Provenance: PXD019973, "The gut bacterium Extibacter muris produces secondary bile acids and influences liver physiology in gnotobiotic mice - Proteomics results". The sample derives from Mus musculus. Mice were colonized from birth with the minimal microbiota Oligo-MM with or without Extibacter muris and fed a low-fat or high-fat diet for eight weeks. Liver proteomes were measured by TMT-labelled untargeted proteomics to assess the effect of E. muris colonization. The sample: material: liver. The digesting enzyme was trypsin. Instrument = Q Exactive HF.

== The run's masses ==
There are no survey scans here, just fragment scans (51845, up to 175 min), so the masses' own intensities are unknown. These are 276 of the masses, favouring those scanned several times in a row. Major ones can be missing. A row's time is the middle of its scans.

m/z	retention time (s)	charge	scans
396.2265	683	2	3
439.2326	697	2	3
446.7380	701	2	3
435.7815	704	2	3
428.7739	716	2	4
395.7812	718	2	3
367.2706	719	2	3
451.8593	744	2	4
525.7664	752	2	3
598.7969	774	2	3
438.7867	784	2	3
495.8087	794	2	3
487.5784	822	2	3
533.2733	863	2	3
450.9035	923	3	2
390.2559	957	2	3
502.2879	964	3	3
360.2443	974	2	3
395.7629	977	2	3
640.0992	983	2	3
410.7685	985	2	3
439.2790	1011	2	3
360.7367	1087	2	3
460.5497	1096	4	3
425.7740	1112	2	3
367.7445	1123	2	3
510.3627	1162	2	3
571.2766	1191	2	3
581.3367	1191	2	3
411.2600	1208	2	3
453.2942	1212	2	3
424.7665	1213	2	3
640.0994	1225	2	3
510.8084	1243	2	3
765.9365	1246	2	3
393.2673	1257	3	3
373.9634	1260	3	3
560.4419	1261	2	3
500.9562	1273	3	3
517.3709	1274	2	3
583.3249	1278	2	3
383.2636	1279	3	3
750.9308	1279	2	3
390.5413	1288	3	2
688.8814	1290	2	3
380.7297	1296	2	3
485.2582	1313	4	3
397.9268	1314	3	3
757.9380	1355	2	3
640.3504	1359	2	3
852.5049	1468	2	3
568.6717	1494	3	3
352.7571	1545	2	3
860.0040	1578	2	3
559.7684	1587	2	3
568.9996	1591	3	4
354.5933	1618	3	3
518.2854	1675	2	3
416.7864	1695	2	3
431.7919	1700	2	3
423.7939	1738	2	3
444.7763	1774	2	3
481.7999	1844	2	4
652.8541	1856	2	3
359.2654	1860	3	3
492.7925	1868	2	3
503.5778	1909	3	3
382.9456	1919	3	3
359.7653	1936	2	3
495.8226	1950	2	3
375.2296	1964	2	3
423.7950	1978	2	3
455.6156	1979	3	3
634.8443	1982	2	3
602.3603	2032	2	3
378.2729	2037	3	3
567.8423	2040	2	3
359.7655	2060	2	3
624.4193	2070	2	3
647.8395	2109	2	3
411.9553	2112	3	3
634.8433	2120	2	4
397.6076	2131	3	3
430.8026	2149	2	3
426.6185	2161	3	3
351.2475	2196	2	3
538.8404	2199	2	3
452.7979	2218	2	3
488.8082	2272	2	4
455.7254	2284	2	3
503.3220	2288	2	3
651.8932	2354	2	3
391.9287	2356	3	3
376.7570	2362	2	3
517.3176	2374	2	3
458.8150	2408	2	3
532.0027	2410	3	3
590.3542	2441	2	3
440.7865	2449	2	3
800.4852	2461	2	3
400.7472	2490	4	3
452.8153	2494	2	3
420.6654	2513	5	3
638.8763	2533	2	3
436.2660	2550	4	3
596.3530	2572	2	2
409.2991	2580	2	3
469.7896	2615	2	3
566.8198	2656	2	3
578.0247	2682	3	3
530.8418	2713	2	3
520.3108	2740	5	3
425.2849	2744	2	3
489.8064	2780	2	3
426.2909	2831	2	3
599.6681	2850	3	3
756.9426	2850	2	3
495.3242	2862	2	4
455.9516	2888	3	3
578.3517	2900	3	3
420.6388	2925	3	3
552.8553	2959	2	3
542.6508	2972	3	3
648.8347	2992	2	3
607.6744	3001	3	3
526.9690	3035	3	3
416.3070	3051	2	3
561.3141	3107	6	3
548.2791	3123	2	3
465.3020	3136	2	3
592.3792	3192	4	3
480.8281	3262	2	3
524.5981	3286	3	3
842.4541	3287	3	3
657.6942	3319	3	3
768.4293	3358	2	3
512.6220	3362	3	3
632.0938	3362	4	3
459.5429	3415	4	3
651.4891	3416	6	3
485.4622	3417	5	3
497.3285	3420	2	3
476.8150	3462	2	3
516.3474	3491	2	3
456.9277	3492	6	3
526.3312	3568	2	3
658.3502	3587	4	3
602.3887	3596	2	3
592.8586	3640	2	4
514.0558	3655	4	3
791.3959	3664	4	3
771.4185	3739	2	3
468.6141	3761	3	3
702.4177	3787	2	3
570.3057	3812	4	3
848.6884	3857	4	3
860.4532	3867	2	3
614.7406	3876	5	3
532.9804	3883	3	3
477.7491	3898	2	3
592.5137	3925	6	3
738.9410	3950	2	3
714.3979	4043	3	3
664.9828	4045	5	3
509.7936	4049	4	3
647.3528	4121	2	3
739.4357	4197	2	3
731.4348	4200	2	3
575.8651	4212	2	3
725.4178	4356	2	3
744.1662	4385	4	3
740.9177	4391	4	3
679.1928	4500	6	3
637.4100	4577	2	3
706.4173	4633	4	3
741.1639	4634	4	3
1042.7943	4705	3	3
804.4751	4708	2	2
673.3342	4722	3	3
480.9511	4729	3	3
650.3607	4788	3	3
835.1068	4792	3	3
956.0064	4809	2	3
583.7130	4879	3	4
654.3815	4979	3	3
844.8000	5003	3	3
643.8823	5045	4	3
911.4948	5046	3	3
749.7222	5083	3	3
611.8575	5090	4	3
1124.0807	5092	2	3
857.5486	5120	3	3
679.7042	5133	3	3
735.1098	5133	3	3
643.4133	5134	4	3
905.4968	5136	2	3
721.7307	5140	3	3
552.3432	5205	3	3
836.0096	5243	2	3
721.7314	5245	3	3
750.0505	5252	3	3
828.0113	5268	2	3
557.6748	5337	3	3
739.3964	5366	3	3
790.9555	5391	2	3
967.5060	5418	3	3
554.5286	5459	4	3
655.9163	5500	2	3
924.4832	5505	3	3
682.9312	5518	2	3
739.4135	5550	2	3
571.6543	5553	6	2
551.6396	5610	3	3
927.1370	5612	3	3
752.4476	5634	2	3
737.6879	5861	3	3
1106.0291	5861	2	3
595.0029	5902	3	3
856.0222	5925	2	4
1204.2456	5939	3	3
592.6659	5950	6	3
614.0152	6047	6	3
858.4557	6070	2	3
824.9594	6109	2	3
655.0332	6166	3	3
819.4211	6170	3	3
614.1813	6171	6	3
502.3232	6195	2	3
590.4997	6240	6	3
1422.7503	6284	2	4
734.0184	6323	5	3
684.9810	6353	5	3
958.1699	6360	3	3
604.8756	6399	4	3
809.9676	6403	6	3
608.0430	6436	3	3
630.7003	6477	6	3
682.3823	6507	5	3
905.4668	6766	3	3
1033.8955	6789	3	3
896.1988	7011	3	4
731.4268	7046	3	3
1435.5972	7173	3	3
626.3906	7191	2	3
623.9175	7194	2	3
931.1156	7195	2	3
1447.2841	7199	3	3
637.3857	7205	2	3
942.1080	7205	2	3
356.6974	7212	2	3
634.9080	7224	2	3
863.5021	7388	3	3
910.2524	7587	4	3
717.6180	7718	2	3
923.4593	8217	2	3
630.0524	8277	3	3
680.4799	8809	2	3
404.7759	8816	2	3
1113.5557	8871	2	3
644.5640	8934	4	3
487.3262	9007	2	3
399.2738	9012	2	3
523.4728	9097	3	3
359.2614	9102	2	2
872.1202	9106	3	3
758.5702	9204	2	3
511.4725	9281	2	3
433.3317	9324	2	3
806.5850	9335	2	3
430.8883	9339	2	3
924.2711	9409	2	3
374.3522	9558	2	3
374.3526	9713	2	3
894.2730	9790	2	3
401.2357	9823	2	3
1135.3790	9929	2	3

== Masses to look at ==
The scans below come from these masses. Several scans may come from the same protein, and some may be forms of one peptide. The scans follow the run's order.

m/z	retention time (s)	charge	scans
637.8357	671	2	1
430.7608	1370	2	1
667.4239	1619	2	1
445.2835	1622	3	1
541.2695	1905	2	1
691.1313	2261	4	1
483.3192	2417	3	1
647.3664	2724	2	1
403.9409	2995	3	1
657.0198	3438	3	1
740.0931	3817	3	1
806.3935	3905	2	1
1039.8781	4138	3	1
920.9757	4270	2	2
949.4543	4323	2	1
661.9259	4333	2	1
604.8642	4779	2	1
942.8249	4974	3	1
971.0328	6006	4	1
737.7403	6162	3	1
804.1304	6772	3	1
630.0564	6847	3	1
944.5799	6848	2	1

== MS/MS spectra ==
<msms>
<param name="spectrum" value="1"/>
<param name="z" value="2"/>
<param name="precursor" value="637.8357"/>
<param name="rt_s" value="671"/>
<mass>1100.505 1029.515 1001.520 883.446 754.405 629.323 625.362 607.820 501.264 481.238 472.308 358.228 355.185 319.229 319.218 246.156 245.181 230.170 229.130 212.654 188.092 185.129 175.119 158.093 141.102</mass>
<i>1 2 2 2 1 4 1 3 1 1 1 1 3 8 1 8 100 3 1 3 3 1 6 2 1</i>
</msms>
Best match: [+229.1629]-QRQEEEAR [probable]
Protein: 26S proteasome non-ATPase regulatory subunit 4 (Psmd4, O35226)
Ions assigned: y2 (246.156); y1 (175.119); prec-NH3(2+) (629.323); intact tag (230.170); b6 (1029.515); a6 (1001.520); y1-NH3 (158.093); b5-NH3 (883.446); b4-NH3 (754.405); b1 (358.228); b3-NH3 (625.362); y2-NH3 (229.130)

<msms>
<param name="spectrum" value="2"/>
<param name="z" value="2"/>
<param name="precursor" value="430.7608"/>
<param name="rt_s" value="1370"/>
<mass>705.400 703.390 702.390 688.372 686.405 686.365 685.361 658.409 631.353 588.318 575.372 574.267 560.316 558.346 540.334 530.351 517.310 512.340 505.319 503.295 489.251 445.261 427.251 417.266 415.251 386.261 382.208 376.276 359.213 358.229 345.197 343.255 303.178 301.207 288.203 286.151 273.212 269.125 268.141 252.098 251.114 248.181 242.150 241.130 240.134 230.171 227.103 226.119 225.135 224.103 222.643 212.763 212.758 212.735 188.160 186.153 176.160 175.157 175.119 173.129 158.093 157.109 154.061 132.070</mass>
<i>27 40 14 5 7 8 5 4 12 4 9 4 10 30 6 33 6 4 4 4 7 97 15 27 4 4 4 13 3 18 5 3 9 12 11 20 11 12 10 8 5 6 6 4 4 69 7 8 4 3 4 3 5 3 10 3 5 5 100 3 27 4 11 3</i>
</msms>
Best match: [+229.1629]-AGSLAGR [probable]
Protein: B-cell lymphoma/leukemia 11B (Bcl11b, Q99PV8)
Ions assigned: y1 (175.119); b3 (445.261); intact tag (230.171); a4 (530.351); b4 (558.346); y1-NH3 (158.093); a3 (417.266); y3-NH3 (286.151); b2 (358.229); b3-H2O (427.251); b1 (301.207); a1 (273.212); y6 (560.316); y3 (303.178); b6 (686.405); int LAG (242.150); b4-H2O (540.334); y5 (503.295); y1-H2O (157.109); a6 (658.409)

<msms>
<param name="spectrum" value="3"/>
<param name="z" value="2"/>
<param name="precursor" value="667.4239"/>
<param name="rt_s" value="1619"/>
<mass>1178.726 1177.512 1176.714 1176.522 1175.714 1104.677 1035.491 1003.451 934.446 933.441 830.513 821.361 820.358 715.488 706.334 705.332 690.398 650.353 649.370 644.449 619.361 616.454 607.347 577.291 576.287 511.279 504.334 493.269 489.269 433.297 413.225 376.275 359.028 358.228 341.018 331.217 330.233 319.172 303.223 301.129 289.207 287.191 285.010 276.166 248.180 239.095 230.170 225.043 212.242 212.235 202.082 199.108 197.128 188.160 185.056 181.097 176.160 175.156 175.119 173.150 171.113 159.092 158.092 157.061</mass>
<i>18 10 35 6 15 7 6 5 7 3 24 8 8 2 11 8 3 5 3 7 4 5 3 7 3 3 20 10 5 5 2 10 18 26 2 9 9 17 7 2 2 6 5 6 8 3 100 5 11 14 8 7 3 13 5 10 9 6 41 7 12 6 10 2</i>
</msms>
Best match: [+229.1629]-GK[+229.1629]ADAGK[+229.1629] [probable]
Protein: Non-histone chromosomal protein HMG-17 (Hmgn2, P09602)
Ions assigned: intact tag (230.170); b4 (830.513); y3 (504.334); y1 (376.275); b2 (644.449); b1 (287.191); y2 (433.297); a2 (616.454); y4 (619.361); y5 (690.398); b3 (715.488)

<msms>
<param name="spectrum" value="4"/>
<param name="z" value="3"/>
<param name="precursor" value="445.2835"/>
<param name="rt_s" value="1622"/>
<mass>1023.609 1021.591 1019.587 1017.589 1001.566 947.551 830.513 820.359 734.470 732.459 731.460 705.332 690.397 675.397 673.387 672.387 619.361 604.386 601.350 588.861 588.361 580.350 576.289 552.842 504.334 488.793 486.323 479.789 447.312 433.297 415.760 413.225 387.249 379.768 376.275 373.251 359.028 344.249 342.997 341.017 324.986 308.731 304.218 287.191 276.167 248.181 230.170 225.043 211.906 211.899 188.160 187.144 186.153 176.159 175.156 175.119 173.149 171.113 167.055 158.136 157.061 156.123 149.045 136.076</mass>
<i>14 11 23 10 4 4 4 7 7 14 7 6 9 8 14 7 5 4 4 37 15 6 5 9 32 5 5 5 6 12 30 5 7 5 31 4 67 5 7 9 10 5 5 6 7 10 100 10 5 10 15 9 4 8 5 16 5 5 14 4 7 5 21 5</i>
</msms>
The same neutral mass as scan 3, in a different charge state and at about the same time. Shared peaks include scan 3's b1, b4, y1, y2, y3, y4 and y5.
Best match: [+229.1629]-GK[+229.1629]ADAGK[+229.1629] [confident]
Protein: Non-histone chromosomal protein HMG-17 (Hmgn2, P09602)
Ions assigned: intact tag (230.170); y3 (504.334); y1 (376.275); b4(2+) (415.760); y2 (433.297); y5 (690.397); y5-H2O (672.387); b1 (287.191); b6(2+) (479.789); y4 (619.361); y3-H2O (486.323); y4-H2O (601.350); b4 (830.513)

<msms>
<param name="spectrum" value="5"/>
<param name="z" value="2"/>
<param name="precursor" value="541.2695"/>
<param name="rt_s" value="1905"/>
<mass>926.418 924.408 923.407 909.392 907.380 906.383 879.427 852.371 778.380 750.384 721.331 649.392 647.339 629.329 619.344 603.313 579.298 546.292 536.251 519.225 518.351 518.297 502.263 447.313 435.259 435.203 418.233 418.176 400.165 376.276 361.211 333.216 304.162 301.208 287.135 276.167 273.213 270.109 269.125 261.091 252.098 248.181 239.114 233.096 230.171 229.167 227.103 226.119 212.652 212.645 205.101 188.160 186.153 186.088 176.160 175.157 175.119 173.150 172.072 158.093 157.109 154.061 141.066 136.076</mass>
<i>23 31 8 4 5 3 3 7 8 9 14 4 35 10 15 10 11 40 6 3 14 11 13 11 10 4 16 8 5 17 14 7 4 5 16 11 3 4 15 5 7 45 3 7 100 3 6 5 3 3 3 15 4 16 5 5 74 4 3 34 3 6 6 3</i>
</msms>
Best match: [+229.1629]-MGQTMER [confident]
Protein: Heterogeneous nuclear ribonucleoprotein M (Hnrnpm, Q9D0E1)
Ions assigned: intact tag (230.171); y1 (175.119); b3 (546.292); b4 (647.339); y1-NH3 (158.093); b2 (418.233); y2-NH3 (287.135); a4 (619.344); y6 (721.331); b1 (361.211); a3 (518.297); b4-H2O (629.329); a5 (750.384); y3-NH3 (418.176); b5 (778.380); a1 (333.216); y4 (536.251); y2 (304.162); y3 (435.203); y1-H2O (157.109); y4-NH3 (519.225)

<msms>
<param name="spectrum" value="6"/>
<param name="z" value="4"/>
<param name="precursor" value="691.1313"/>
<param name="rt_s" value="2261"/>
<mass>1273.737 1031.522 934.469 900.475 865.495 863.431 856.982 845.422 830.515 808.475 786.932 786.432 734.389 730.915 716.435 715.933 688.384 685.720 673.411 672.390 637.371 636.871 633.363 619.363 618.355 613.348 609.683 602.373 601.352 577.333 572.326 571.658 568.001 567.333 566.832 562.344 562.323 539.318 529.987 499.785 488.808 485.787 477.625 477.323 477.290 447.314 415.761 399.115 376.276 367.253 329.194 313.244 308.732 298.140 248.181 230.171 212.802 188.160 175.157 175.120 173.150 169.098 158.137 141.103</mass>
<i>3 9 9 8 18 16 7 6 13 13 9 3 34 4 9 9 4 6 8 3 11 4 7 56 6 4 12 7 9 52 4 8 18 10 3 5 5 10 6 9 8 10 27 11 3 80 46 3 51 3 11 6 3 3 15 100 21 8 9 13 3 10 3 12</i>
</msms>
Best match: [+229.1629]-GK[+229.1629]ADAGK[+229.1629]DANNPAEN[+0.9840]GDAK[+229.1629] with an M+1 precursor [probable]
Protein: Non-histone chromosomal protein HMG-17 (Hmgn2, P09602)
Ions assigned: intact tag (230.171); y2 (447.314); y4 (619.363); b11(3+) (577.333); y1 (376.276); b4(2+) (415.761); y5 (734.389); b8(3+) (477.625); b11(2+) (865.495); y6 (863.431); b10(2+) (808.475); b4 (830.515); b12(3+) (609.683); int PA-CO (141.103); int PA (169.098); b10(3+) (539.318); b8(2+) isotope (716.435); y8 (1031.522); b8(2+) (715.933); y4-H2O (601.352); y7 (934.469); b11-NH3(2+) (856.982); b13(3+) (633.363); y6-H2O (845.422); y3 (562.344); int PAE (298.140)

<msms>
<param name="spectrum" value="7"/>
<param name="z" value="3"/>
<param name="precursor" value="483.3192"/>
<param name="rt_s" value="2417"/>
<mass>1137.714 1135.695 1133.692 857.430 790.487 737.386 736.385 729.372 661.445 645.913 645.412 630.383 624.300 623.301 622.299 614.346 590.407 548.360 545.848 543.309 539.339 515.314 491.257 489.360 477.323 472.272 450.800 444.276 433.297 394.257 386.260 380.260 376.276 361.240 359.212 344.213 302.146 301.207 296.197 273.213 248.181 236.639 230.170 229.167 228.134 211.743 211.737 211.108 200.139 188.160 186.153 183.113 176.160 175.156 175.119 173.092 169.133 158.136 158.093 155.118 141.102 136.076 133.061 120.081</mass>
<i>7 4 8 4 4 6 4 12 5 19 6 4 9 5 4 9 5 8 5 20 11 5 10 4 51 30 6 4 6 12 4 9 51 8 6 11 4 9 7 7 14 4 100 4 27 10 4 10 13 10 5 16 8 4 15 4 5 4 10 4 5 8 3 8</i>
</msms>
Best match: [+229.1629]-AK[+229.1629]ELATK[+229.1629] [confident]
Protein: Large ribosomal subunit protein eL8 (Rpl7a, P12970)
Ions assigned: intact tag (230.170); y1 (376.276); y2 (477.323); b3(2+) (394.257); b1 (301.207); y3 (548.360); a1 (273.213); b4(2+) (450.800); y4 (661.445); y5 (790.487)

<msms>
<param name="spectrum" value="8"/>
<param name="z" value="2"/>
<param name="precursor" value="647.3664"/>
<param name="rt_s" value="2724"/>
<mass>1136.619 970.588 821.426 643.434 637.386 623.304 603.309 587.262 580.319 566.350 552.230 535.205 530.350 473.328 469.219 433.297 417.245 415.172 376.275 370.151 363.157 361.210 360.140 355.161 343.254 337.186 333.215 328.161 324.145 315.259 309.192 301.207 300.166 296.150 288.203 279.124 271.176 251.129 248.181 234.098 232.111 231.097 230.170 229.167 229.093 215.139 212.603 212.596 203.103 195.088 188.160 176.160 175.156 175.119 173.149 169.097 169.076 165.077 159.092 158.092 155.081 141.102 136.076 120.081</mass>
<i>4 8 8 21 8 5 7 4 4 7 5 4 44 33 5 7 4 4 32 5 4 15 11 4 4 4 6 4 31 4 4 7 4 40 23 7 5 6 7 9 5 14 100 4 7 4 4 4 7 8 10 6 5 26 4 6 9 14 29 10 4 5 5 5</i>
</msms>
Best match: HWGGNVLGPK[+229.1629] [confident]
Protein: Large ribosomal subunit protein eL8 (Rpl7a, P12970)
Ions assigned: intact tag (230.170); y3 (530.350); a2 (296.150); y2 (473.328); y1 (376.275); b2 (324.145); imm. W (159.092); y4 (643.434); y8 (970.588); int GGN (229.093); b5 (552.230); int WGGN (415.172); b3-H2O (363.157); b5-NH3 (535.205); int GGNV (328.161)

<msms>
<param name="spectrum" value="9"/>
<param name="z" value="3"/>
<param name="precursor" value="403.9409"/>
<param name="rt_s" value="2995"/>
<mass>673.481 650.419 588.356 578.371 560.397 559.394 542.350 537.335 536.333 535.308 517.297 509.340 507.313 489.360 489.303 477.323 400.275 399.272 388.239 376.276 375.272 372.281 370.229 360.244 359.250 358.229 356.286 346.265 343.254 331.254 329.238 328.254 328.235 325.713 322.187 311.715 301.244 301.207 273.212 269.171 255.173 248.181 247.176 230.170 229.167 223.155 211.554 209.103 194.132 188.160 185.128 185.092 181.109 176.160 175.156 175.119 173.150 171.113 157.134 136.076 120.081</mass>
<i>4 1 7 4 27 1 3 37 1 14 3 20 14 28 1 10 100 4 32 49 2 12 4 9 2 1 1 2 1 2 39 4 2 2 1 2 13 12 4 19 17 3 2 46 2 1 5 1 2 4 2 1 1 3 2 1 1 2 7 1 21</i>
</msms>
Best match: [+229.1629]-VAHLALK[+229.1629] [confident]
Protein: 26S proteasome non-ATPase regulatory subunit 4 (Psmd4, O35226)
Ions assigned: b2 (400.275); y1 (376.276); intact tag (230.170); b1 (329.238); b3 (537.335); y2 (489.360); y3 (560.397); a3 (509.340); b3(2+) (269.171); a1 (301.244); a2 (372.281); int LA-CO (157.134); y4 (673.481); int LA (185.128); y1-NH3 (359.250); b4(2+) (325.713); int AH-CO (181.109); b4 (650.419); int AHL (322.187); int AH (209.103)

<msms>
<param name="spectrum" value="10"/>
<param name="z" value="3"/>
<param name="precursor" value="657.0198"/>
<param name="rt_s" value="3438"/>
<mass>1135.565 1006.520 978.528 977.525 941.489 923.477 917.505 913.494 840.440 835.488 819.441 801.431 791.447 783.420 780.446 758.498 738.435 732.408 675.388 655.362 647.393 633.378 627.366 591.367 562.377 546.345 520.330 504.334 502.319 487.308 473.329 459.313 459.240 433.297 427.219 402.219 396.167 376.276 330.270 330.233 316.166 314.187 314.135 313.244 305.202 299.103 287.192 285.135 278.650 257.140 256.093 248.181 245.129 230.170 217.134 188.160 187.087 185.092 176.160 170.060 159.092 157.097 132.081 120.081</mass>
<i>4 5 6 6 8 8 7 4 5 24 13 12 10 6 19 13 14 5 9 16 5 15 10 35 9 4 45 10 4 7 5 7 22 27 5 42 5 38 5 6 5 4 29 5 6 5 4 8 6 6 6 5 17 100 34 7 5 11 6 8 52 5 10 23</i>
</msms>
Best match: K[+229.1629]TSEGSWEPFASGK[+229.1629] [probable]
Protein: Transthyretin (Ttr, P07309)
Ions assigned: intact tag (230.170); imm. W (159.092); y3 (520.330); y1 (376.276); y4 (591.367); y2 (433.297); y6 (835.488); imm. F (120.081); y5 (738.435); b6 (819.441); b6-H2O (801.431); a6 (791.447); b4 (675.388); b2 (459.313); int PFA (316.166); a1 (330.270); a4 (647.393); b5 (732.408); b3 (546.345); y3-H2O (502.319)

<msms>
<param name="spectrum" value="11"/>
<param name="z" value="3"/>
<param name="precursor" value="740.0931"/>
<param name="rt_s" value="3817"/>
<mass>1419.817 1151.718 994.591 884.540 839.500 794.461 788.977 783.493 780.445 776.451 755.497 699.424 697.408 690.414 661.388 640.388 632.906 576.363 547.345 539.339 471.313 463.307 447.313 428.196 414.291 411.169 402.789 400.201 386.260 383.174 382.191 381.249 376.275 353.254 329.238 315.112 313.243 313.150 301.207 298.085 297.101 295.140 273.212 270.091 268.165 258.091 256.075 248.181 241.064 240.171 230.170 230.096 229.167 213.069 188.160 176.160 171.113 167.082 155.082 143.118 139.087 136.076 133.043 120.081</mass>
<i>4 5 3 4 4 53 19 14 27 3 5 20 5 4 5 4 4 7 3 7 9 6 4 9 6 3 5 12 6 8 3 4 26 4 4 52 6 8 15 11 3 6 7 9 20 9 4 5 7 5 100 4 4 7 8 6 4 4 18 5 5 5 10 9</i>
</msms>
Best match: C[+57.0215]PGLLTPSQIK[+229.1629]PGTYK[+229.1629] [confident]
Protein: 5-hydroxyisourate hydrolase (Urah, Q9CRB3)
Ions assigned: intact tag (230.170); y5 (794.461); b3 (315.112); y1 (376.275); int PGL (268.165); y10(2+) (788.977); int PSQIK[+229.1629] (783.493); a4 (400.201); a1 (133.043); b2 (258.091); b4 (428.196); int PSQ (313.150); y6(2+) (576.363); y2 (539.339); int PSQ-H2O (295.140); y4 (697.408); imm. Y (136.076); y6 (1151.718); y7(2+) (632.906); y11(2+) (839.500); a2 (230.096); y3 (640.388); int PGLL (381.249); b3-H2O (297.101); y5-H2O (776.451)

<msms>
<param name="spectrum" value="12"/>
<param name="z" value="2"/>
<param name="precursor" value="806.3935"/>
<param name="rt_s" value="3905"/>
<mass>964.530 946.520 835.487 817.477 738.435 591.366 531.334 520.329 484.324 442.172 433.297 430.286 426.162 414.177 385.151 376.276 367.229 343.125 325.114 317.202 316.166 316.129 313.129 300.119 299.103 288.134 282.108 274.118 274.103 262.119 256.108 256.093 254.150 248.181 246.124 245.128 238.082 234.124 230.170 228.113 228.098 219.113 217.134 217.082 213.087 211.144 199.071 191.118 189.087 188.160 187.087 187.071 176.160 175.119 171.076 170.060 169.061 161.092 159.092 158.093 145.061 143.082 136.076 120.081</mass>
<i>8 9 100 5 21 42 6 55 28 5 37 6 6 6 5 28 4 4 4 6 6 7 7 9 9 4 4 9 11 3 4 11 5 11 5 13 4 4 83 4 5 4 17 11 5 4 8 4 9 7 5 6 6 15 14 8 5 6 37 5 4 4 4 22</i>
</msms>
Compared with scan 10, this peptide measures about 357.27 Da lighter. The peaks in common include scan 10's y1, y2, y3, y4, y5 and y6.
Best match: TSEGSWEPFASGK[+229.1629] [confident]
Protein: Transthyretin (Ttr, P07309)
Ions assigned: y6 (835.487); intact tag (230.170); y3 (520.329); y4 (591.366); y2 (433.297); imm. W (159.092); y1 (376.276); imm. F (120.081); y5 (738.435); int PF-CO (217.134); b2-H2O (171.076); int PF (245.128); int SEG (274.103); int SEG-H2O (256.093); int SE (217.082); b3-H2O (300.119); b2 (189.087); y7-H2O (946.520); int SW (274.118); int SE-H2O (199.071); y7 (964.530); int WE (316.129); int EG (187.071); a2 (161.092); int PFA (316.166); y6-H2O (817.477); int SW-CO (246.124); int EG-H2O (169.061); int SW-H2O (256.108); int WE-CO (288.134); int GS (145.061); int FA (219.113); int FA-CO (191.118)

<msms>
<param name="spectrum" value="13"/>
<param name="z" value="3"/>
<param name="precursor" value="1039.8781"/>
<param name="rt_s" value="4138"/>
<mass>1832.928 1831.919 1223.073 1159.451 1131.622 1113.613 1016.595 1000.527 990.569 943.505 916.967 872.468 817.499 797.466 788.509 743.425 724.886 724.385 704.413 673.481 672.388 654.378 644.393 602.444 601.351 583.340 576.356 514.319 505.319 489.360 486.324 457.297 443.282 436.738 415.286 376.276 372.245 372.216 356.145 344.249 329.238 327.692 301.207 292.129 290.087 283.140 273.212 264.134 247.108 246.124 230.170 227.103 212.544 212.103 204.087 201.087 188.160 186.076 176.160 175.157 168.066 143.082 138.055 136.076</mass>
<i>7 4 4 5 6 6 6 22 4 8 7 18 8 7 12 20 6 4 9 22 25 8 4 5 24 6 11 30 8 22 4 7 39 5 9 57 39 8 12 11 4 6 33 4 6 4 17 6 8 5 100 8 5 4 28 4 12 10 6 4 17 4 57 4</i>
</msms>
Best match: [+229.1629]-AAAASAAEAGIATPGTEGERDSDDALLK[+229.1629] with an M+1 precursor [probable]
Protein: a variant or close relative of 26S proteasome non-ATPase regulatory subunit 4 (Psmd4, O35226)
Ions assigned: intact tag (230.170); y1 (376.276); b2 (372.245); b3 (443.282); b1 (301.207); b4 (514.319); b6 (672.388); b5 (601.351); b10 (1000.527); y2 (489.360); y4 (673.481); b7 (743.425); b8 (872.468); a1 (273.212); y5 (788.509); a2 (344.249); a3 (415.286); b9 (943.505); b6-H2O (654.378); y15 isotope (1832.928); b5-H2O (583.340); y11(2+) isotope (724.886); b11 (1113.613); y3 (602.444); y7 (990.569); int AE (201.087); a4 (486.324); y15 (1831.919); y11(2+) (724.385); int AA (143.082); a6 (644.393)

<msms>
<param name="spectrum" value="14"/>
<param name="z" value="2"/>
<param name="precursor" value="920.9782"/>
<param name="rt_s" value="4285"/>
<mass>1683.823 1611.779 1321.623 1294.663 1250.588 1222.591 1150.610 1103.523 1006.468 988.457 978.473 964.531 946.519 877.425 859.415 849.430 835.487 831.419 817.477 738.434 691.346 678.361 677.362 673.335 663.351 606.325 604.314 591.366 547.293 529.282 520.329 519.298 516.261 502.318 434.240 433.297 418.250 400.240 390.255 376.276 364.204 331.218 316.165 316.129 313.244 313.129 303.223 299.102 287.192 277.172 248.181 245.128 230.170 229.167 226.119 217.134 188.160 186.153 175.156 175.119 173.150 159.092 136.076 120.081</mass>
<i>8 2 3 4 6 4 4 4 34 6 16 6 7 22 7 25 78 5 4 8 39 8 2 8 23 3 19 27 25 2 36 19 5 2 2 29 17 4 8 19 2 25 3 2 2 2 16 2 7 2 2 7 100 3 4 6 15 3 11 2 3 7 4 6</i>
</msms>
Against scan 12, this peptide measures about 229.17 Da heavier. Recurring here: that scan's y1, y2, y3, y4, y5, y6 and y7. Shifted by that mass: scan 12's b2 to 418.250.
Best match: [+229.1629]-TSEGSWEPFASGK[+229.1629] [confident]
Protein: Transthyretin (Ttr, P07309)
Ions assigned: intact tag (230.170); y6 (835.487); b5 (691.346); y3 (520.329); b7 (1006.468); y2 (433.297); y4 (591.366); b3 (547.293); b1 (331.218); a6 (849.430); a5 (663.351); b6 (877.425); a3 (519.298); b4 (604.314); y1 (376.276); b2 (418.250); a1 (303.223); a7 (978.473); b5-H2O (673.335); y5 (738.434); a2 (390.255); imm. W (159.092); b6-H2O (859.415); int PF (245.128); y7-H2O (946.519); int PF-CO (217.134); y7 (964.531); b9 (1250.588); b7-H2O (988.457); imm. F (120.081); b8 (1103.523); y8 (1150.610); b2-H2O (400.240); a9 (1222.591); y6-H2O (817.477); y10 (1294.663); b10 (1321.623); int PFA (316.165); y3-H2O (502.318); b3-H2O (529.282); int WE (316.129)

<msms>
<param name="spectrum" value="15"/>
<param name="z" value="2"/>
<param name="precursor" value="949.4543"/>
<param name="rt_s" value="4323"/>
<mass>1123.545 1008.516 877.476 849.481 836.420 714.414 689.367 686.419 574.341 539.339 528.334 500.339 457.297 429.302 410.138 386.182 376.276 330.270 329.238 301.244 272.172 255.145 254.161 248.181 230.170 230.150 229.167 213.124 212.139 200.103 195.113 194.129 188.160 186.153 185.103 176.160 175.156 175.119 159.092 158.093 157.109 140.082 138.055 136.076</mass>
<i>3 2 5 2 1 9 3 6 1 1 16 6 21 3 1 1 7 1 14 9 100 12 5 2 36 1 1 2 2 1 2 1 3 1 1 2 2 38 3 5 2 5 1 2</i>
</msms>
Best match: [+229.1629]-VQAWYMDESTADPR [confident]
Protein: Acireductone dioxygenase (Adi1, Q99JT9)
Ions assigned: y2 (272.172); y1 (175.119); intact tag (230.170); b2 (457.297); b3 (528.334); b1 (329.238); y2-NH3 (255.145); b4 (714.414); a1 (301.244); a4 (686.419); a3 (500.339); y1-NH3 (158.093); y2-H2O (254.161); b5 (877.476); b7 (1123.545); a2 (429.302); imm. W (159.092); imm. Y (136.076); b6 (1008.516); y1-H2O (157.109); a5 (849.481); int QAW (386.182); int YMD (410.138); int QA (200.103)

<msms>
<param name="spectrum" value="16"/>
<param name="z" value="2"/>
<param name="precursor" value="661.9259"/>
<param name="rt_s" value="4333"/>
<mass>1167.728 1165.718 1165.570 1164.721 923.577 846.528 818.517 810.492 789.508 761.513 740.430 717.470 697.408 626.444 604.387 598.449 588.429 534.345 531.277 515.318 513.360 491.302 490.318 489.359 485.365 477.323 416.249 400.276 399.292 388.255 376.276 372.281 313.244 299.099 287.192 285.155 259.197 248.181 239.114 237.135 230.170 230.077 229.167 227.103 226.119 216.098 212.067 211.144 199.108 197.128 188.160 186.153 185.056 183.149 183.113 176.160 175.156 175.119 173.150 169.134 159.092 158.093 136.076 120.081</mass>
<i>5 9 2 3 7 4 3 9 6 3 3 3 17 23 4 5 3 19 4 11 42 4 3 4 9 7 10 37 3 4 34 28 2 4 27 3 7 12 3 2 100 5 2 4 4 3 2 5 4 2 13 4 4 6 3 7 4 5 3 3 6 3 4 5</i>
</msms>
Best match: [+229.1629]-GILLYGTK[+229.1629] [confident]
Protein: Very long-chain specific acyl-CoA dehydrogenase, mitochondrial (Acadvl, P50544)
Ions assigned: intact tag (230.170); b3 (513.360); b2 (400.276); y1 (376.276); a2 (372.281); b1 (287.192); b4 (626.444); y3 (534.345); y4 (697.408); a3 (485.365); y5 (810.492); y6 (923.577); a1 (259.197); y2 (477.323); b5 (789.508); a4 (598.449); imm. Y (136.076); b6 (846.528); a5 (761.513)

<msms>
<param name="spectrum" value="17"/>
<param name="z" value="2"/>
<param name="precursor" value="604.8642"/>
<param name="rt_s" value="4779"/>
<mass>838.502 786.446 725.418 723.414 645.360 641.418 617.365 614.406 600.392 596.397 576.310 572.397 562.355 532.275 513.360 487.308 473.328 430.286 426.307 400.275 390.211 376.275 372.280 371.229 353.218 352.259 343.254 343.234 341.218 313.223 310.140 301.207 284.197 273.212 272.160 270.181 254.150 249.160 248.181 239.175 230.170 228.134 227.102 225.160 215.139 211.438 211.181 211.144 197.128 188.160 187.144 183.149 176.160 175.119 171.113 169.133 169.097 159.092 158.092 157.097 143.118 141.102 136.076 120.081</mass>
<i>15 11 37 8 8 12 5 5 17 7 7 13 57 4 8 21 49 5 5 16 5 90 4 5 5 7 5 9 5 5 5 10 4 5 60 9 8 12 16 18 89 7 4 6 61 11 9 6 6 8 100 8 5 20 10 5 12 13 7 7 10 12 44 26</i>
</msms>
Best match: TLGVLYWK[+229.1629] [confident]
Protein: Acireductone dioxygenase (Adi1, Q99JT9)
Ions assigned: a2 (187.144); y1 (376.275); intact tag (230.170); b2 (215.139); b3 (272.160); y2 (562.355); imm. Y (136.076); y3 (725.418); y4 (838.502); imm. W (159.092); int LG (171.113); int LG-CO (143.118); int LGV (270.181); a4 (343.234); b3-H2O (254.150); int GV (157.097); b2-H2O (197.128); b4-H2O (353.218); b4 (371.229)

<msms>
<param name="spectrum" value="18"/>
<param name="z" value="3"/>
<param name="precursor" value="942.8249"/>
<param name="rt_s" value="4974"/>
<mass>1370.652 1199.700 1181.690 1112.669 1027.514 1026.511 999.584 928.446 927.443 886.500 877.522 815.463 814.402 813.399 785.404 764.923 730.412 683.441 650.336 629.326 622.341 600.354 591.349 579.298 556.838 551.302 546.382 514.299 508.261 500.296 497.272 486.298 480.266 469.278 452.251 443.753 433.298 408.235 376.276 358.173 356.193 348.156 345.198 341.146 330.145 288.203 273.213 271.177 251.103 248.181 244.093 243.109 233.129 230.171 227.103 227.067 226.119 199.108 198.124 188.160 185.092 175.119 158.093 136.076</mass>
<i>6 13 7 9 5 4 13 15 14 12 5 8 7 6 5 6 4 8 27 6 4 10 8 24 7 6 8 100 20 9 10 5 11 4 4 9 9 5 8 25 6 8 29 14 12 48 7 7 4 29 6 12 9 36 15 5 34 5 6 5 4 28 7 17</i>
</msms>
Best match: [+229.1629]-HYTIAALLSPYSYSTTAVVSNPQN [probable]
Protein: Transthyretin (Ttr, P07309)
Ions assigned: intact tag (230.171); y3 (358.173); imm. Y (136.076); y3-NH3 (341.146); b9 (1199.700); b7 (999.584); b6 (886.500); y2-H2O (243.109); int SPY-H2O (330.145); b9(2+) (600.354); b6(2+) (443.753); b7(2+) (500.296); b8 (1112.669); b5 (815.463); b9-H2O(2+) (591.349); int SPY (348.156); b9-H2O (1181.690); b8(2+) (556.838); b12-H2O(2+) (764.923); y2-NH3 (244.093); b5(2+) (408.235); b11(2+) (730.412)
Likely interfering peptide: [+229.1629]-DYAAYNVLDDPELR [z=2] - y1 (175.119); y2 (288.203); b2 (508.261); y4 (514.299); b3 (579.298); y5 (629.326); b4 (650.336); b5 (813.399); b6 (927.443); b7 (1026.511)

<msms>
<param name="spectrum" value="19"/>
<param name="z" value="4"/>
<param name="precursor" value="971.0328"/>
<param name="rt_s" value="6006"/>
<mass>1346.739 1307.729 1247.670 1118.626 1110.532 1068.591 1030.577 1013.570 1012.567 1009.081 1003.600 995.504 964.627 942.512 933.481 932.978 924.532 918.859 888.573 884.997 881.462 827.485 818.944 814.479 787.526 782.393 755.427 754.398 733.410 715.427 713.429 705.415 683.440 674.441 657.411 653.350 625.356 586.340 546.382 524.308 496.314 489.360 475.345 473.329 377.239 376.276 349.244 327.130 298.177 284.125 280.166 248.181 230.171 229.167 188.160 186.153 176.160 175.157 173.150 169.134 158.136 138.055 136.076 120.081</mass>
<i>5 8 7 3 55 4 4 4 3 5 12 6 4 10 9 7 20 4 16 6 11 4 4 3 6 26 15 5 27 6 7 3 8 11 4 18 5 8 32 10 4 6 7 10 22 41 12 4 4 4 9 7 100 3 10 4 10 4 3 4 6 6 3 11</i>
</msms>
Best match: [+229.1629]-FFEEVNDPAK[+229.1629]NDALEK[+229.1629]VEDDTLQGLK[+229.1629] [confident]
Protein: Very long-chain specific acyl-CoA dehydrogenase, mitochondrial (Acadvl, P50544)
Ions assigned: intact tag (230.171); b7 (1110.532); y1 (376.276); y3 (546.382); b4 (782.393); b1 (377.239); y19(3+) (924.532); b3 (653.350); y6 (888.573); int PAK[+229.1629]ND (755.427); a1 (349.244); y7 (1003.600); imm. F (120.081); y4 (674.441); b5 (881.462); b2 (524.308); b12(2+) isotope (933.481); b12(2+) (932.978); y9 (1247.670); y2 (489.360); b6 (995.504); y5 (787.526); a3 (625.356); a4 (754.398); y10 (1346.739); y14(2+) (1009.081); y4-NH3 (657.411); a2 (496.314); int DPA (284.125); int NDP (327.130); y8 (1118.626)

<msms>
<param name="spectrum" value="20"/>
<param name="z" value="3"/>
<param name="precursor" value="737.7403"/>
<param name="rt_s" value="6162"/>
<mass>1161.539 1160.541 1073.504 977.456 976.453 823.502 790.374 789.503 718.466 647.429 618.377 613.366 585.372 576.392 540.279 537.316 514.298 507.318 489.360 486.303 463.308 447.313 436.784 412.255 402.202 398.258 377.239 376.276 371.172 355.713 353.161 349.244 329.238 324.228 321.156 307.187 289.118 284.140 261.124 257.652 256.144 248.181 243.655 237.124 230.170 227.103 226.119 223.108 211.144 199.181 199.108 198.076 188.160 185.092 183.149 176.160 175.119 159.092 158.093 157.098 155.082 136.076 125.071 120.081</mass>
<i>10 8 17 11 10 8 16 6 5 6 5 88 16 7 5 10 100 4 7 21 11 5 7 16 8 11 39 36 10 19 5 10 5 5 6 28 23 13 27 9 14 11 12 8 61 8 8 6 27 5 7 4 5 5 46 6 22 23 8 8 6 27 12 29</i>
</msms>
Best match: [+229.1629]-FHVPLLLSPWSYTTYR with an M+2 precursor [confident]
Protein: 5-hydroxyisourate hydrolase (Urah, Q9CRB3)
Ions assigned: b2 (514.298); b3 (613.366); intact tag (230.170); int PL-CO (183.149); b1 (377.239); imm. F (120.081); b3(2+) (307.187); imm. Y (136.076); int PL (211.144); imm. W (159.092); y1 (175.119); a2 (486.303); b4(2+) (355.713); y8 (1073.504); a3 (585.372); y6 (790.374); b5(2+) (412.255); int PW-CO (256.144); int PW (284.140); y7 isotope (977.456); a1 (349.244); int SPW (371.172); y9 isotope (1161.539); y7 (976.453); b2(2+) (257.652); int SP-CO (157.098); b5 (823.502); y1-NH3 (158.093); y9 (1160.541); y2-NH3 (321.156); int SP (185.092); int PLL (324.228); int SPW-H2O (353.161); y4 (540.279)

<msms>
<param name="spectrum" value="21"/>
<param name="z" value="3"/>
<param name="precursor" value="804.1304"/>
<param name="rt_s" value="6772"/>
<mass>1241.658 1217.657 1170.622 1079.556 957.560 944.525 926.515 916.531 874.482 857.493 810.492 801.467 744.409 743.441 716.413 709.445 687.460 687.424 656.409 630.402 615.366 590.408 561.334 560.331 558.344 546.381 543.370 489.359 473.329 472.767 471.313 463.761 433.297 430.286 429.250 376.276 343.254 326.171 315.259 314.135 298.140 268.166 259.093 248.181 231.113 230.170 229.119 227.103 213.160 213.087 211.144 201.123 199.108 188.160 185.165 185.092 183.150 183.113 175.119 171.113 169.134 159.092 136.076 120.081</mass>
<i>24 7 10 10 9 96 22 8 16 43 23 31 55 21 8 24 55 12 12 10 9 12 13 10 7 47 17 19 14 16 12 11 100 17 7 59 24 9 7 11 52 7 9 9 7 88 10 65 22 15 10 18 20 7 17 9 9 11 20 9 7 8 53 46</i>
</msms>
Best match: [+229.1629]-LQSGELSPEAVLFTYLGK[+229.1629] [probable]
Protein: Fatty-acid amide hydrolase 1 (Faah, O08914)
Ions assigned: y2 (433.297); b7 (944.525); intact tag (230.170); int PE (227.103); y1 (376.276); b5 (744.409); imm. Y (136.076); int PEA (298.140); y3 (546.381); imm. F (120.081); b6 (857.493); y4 (709.445); b1 (343.254); b10 (1241.658); y5 (810.492); b7-H2O (926.515); int VL (213.160); int PE-CO (199.108); int LS (201.123); int VL-CO (185.165); b2 (471.313); int LS-H2O (183.113); int SPE (314.135); b9 (1170.622); y6 (957.560); int AV (171.113); int SP (185.092); b4 (615.366); a7 (916.531); a5 (716.413); b3 (558.344); a1 (315.259)

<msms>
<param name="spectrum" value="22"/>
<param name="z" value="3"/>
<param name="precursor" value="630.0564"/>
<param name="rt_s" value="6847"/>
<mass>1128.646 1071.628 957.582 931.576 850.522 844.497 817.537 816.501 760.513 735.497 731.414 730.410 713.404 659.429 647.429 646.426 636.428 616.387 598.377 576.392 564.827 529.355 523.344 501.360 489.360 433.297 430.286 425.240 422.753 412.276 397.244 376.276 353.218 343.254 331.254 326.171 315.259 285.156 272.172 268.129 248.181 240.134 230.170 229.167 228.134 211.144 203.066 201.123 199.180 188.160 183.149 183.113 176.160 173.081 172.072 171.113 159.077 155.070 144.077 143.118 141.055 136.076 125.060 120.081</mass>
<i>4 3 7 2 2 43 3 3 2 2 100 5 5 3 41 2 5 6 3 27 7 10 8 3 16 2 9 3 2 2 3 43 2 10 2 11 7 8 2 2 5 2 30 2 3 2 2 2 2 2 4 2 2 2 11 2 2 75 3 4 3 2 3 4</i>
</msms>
Best match: [+229.1629]-ISVSDLINGIASLK[+229.1629] [confident]
Protein: Leukocyte surface antigen CD47 (Cd47, Q61735)
Ions assigned: b5 (731.414); y1 (376.276); b6 (844.497); y4 (647.429); intact tag (230.170); y3 (576.392); y2 (489.360); int NG (172.072); b3 (529.355); b1 (343.254); b2 (430.286); int ING (285.156); b7 (957.582); a1 (315.259); b4 (616.387); b5-H2O (713.404); b9 (1128.646); int GI-CO (143.118); b8 (1071.628); int NG-CO (144.077); a6 (816.501); int IN (228.134); y6 (817.537); a3 (501.360); b4-H2O (598.377); y7 (931.576); y5 (760.513); int SL (201.123); b2-H2O (412.276); int SL-H2O (183.113); int GI (171.113); int AS (159.077); int SD (203.066)

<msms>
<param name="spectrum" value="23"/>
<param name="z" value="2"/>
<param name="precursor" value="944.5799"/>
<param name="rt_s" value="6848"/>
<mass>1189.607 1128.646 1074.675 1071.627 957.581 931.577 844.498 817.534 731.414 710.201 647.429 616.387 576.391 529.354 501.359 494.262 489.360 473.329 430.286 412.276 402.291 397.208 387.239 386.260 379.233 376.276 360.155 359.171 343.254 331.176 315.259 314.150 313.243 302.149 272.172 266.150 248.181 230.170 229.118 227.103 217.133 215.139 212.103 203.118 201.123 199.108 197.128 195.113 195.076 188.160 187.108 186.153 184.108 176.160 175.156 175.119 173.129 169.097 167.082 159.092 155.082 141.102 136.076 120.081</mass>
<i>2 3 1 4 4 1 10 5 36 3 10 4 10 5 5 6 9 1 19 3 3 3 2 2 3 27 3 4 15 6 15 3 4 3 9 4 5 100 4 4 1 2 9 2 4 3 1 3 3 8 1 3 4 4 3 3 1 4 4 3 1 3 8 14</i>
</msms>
The same neutral mass as scan 22, at another charge and at about the same time. Shared peaks include scan 22's b8, b9, y1, y2, y3, y4, y6 and y7.
Best match: [+229.1629]-ISVSDLINGIASLK[+229.1629] [confident]
Protein: Leukocyte surface antigen CD47 (Cd47, Q61735)
Ions assigned: intact tag (230.170); b5 (731.414); y1 (376.276); b2 (430.286); b1 (343.254); a1 (315.259); b6 (844.498); y4 (647.429); y3 (576.391); y2 (489.360); b3 (529.354); a3 (501.359); y6 (817.534); b8 (1071.627); b4 (616.387); int SV-H2O (169.097); int SL (201.123); b7 (957.581); int DL (229.118); b9 (1128.646); b2-H2O (412.276); a2 (402.291); int SL-CO (173.129); int SV (187.108); y7 (931.577)

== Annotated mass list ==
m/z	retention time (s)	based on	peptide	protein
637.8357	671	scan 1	[+229.1629]-QRQEEEAR	Psmd4
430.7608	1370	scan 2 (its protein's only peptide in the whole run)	[+229.1629]-AGSLAGR	Bcl11b (rests on one peptide)
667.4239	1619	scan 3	[+229.1629]-GK[+229.1629]ADAGK[+229.1629]	Hmgn2
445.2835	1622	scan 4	[+229.1629]-GK[+229.1629]ADAGK[+229.1629]	Hmgn2
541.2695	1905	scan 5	[+229.1629]-MGQTMER	Hnrnpm
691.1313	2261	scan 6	[+229.1629]-GK[+229.1629]ADAGK[+229.1629]DANNPAEN[+0.9840]GDAK[+229.1629] with an M+1 precursor	Hmgn2
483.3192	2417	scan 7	[+229.1629]-AK[+229.1629]ELATK[+229.1629]	Rpl7a
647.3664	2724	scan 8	HWGGNVLGPK[+229.1629]	Rpl7a
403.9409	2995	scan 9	[+229.1629]-VAHLALK[+229.1629]	Psmd4
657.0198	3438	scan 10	K[+229.1629]TSEGSWEPFASGK[+229.1629]	Ttr
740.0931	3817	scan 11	C[+57.0215]PGLLTPSQIK[+229.1629]PGTYK[+229.1629]	Urah
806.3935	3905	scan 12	TSEGSWEPFASGK[+229.1629]	Ttr
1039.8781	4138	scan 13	[+229.1629]-AAAASAAEAGIATPGTEGERDSDDALLK[+229.1629] with an M+1 precursor	a variant or close relative of Psmd4
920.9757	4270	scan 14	[+229.1629]-TSEGSWEPFASGK[+229.1629]	Ttr
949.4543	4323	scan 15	[+229.1629]-VQAWYMDESTADPR	Adi1
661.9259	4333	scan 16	[+229.1629]-GILLYGTK[+229.1629]	Acadvl
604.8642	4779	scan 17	TLGVLYWK[+229.1629]	Adi1
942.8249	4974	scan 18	[+229.1629]-HYTIAALLSPYSYSTTAVVSNPQN	Ttr
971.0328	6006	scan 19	[+229.1629]-FFEEVNDPAK[+229.1629]NDALEK[+229.1629]VEDDTLQGLK[+229.1629]	Acadvl
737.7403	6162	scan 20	[+229.1629]-FHVPLLLSPWSYTTYR with an M+2 precursor	Urah
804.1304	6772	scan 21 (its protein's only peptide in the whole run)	[+229.1629]-LQSGELSPEAVLFTYLGK[+229.1629]	Faah (rests on one peptide)
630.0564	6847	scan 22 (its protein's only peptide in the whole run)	[+229.1629]-ISVSDLINGIASLK[+229.1629]	Cd47 (rests on one peptide)
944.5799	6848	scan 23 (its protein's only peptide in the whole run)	[+229.1629]-ISVSDLINGIASLK[+229.1629]	Cd47 (rests on one peptide)

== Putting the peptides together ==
- Scans 1, 9 and 13: 3 peptides of 26S proteasome non-ATPase regulatory subunit 4 (Psmd4, O35226) or of its close relatives.
- Scans 3, 4 and 6: 2 peptides of Non-histone chromosomal protein HMG-17 (Hmgn2, P09602). These scans cover residues 58-76 of its 90 residues.
- Scans 7 and 8: 2 peptides of Large ribosomal subunit protein eL8 (Rpl7a, P12970). These scans cover residues 236-245 and 258-264 of its 266 residues.
- Scans 10, 12, 14 and 18: 3 peptides of Transthyretin (Ttr, P07309). These scans cover residues 55-68 and 124-147 of its 147 residues.
- Scans 11 and 20: 2 peptides of 5-hydroxyisourate hydrolase (Urah, Q9CRB3). These scans cover residues 52-67 and 101-116 of its 118 residues.
- Scans 15 and 17: 2 peptides of Acireductone dioxygenase (Adi1, Q99JT9). These scans cover residues 2-15 and 33-40 of its 179 residues.
- Scans 16 and 19: 2 peptides of Very long-chain specific acyl-CoA dehydrogenase, mitochondrial (Acadvl, P50544). These scans cover residues 113-138 and 189-196 of its 656 residues.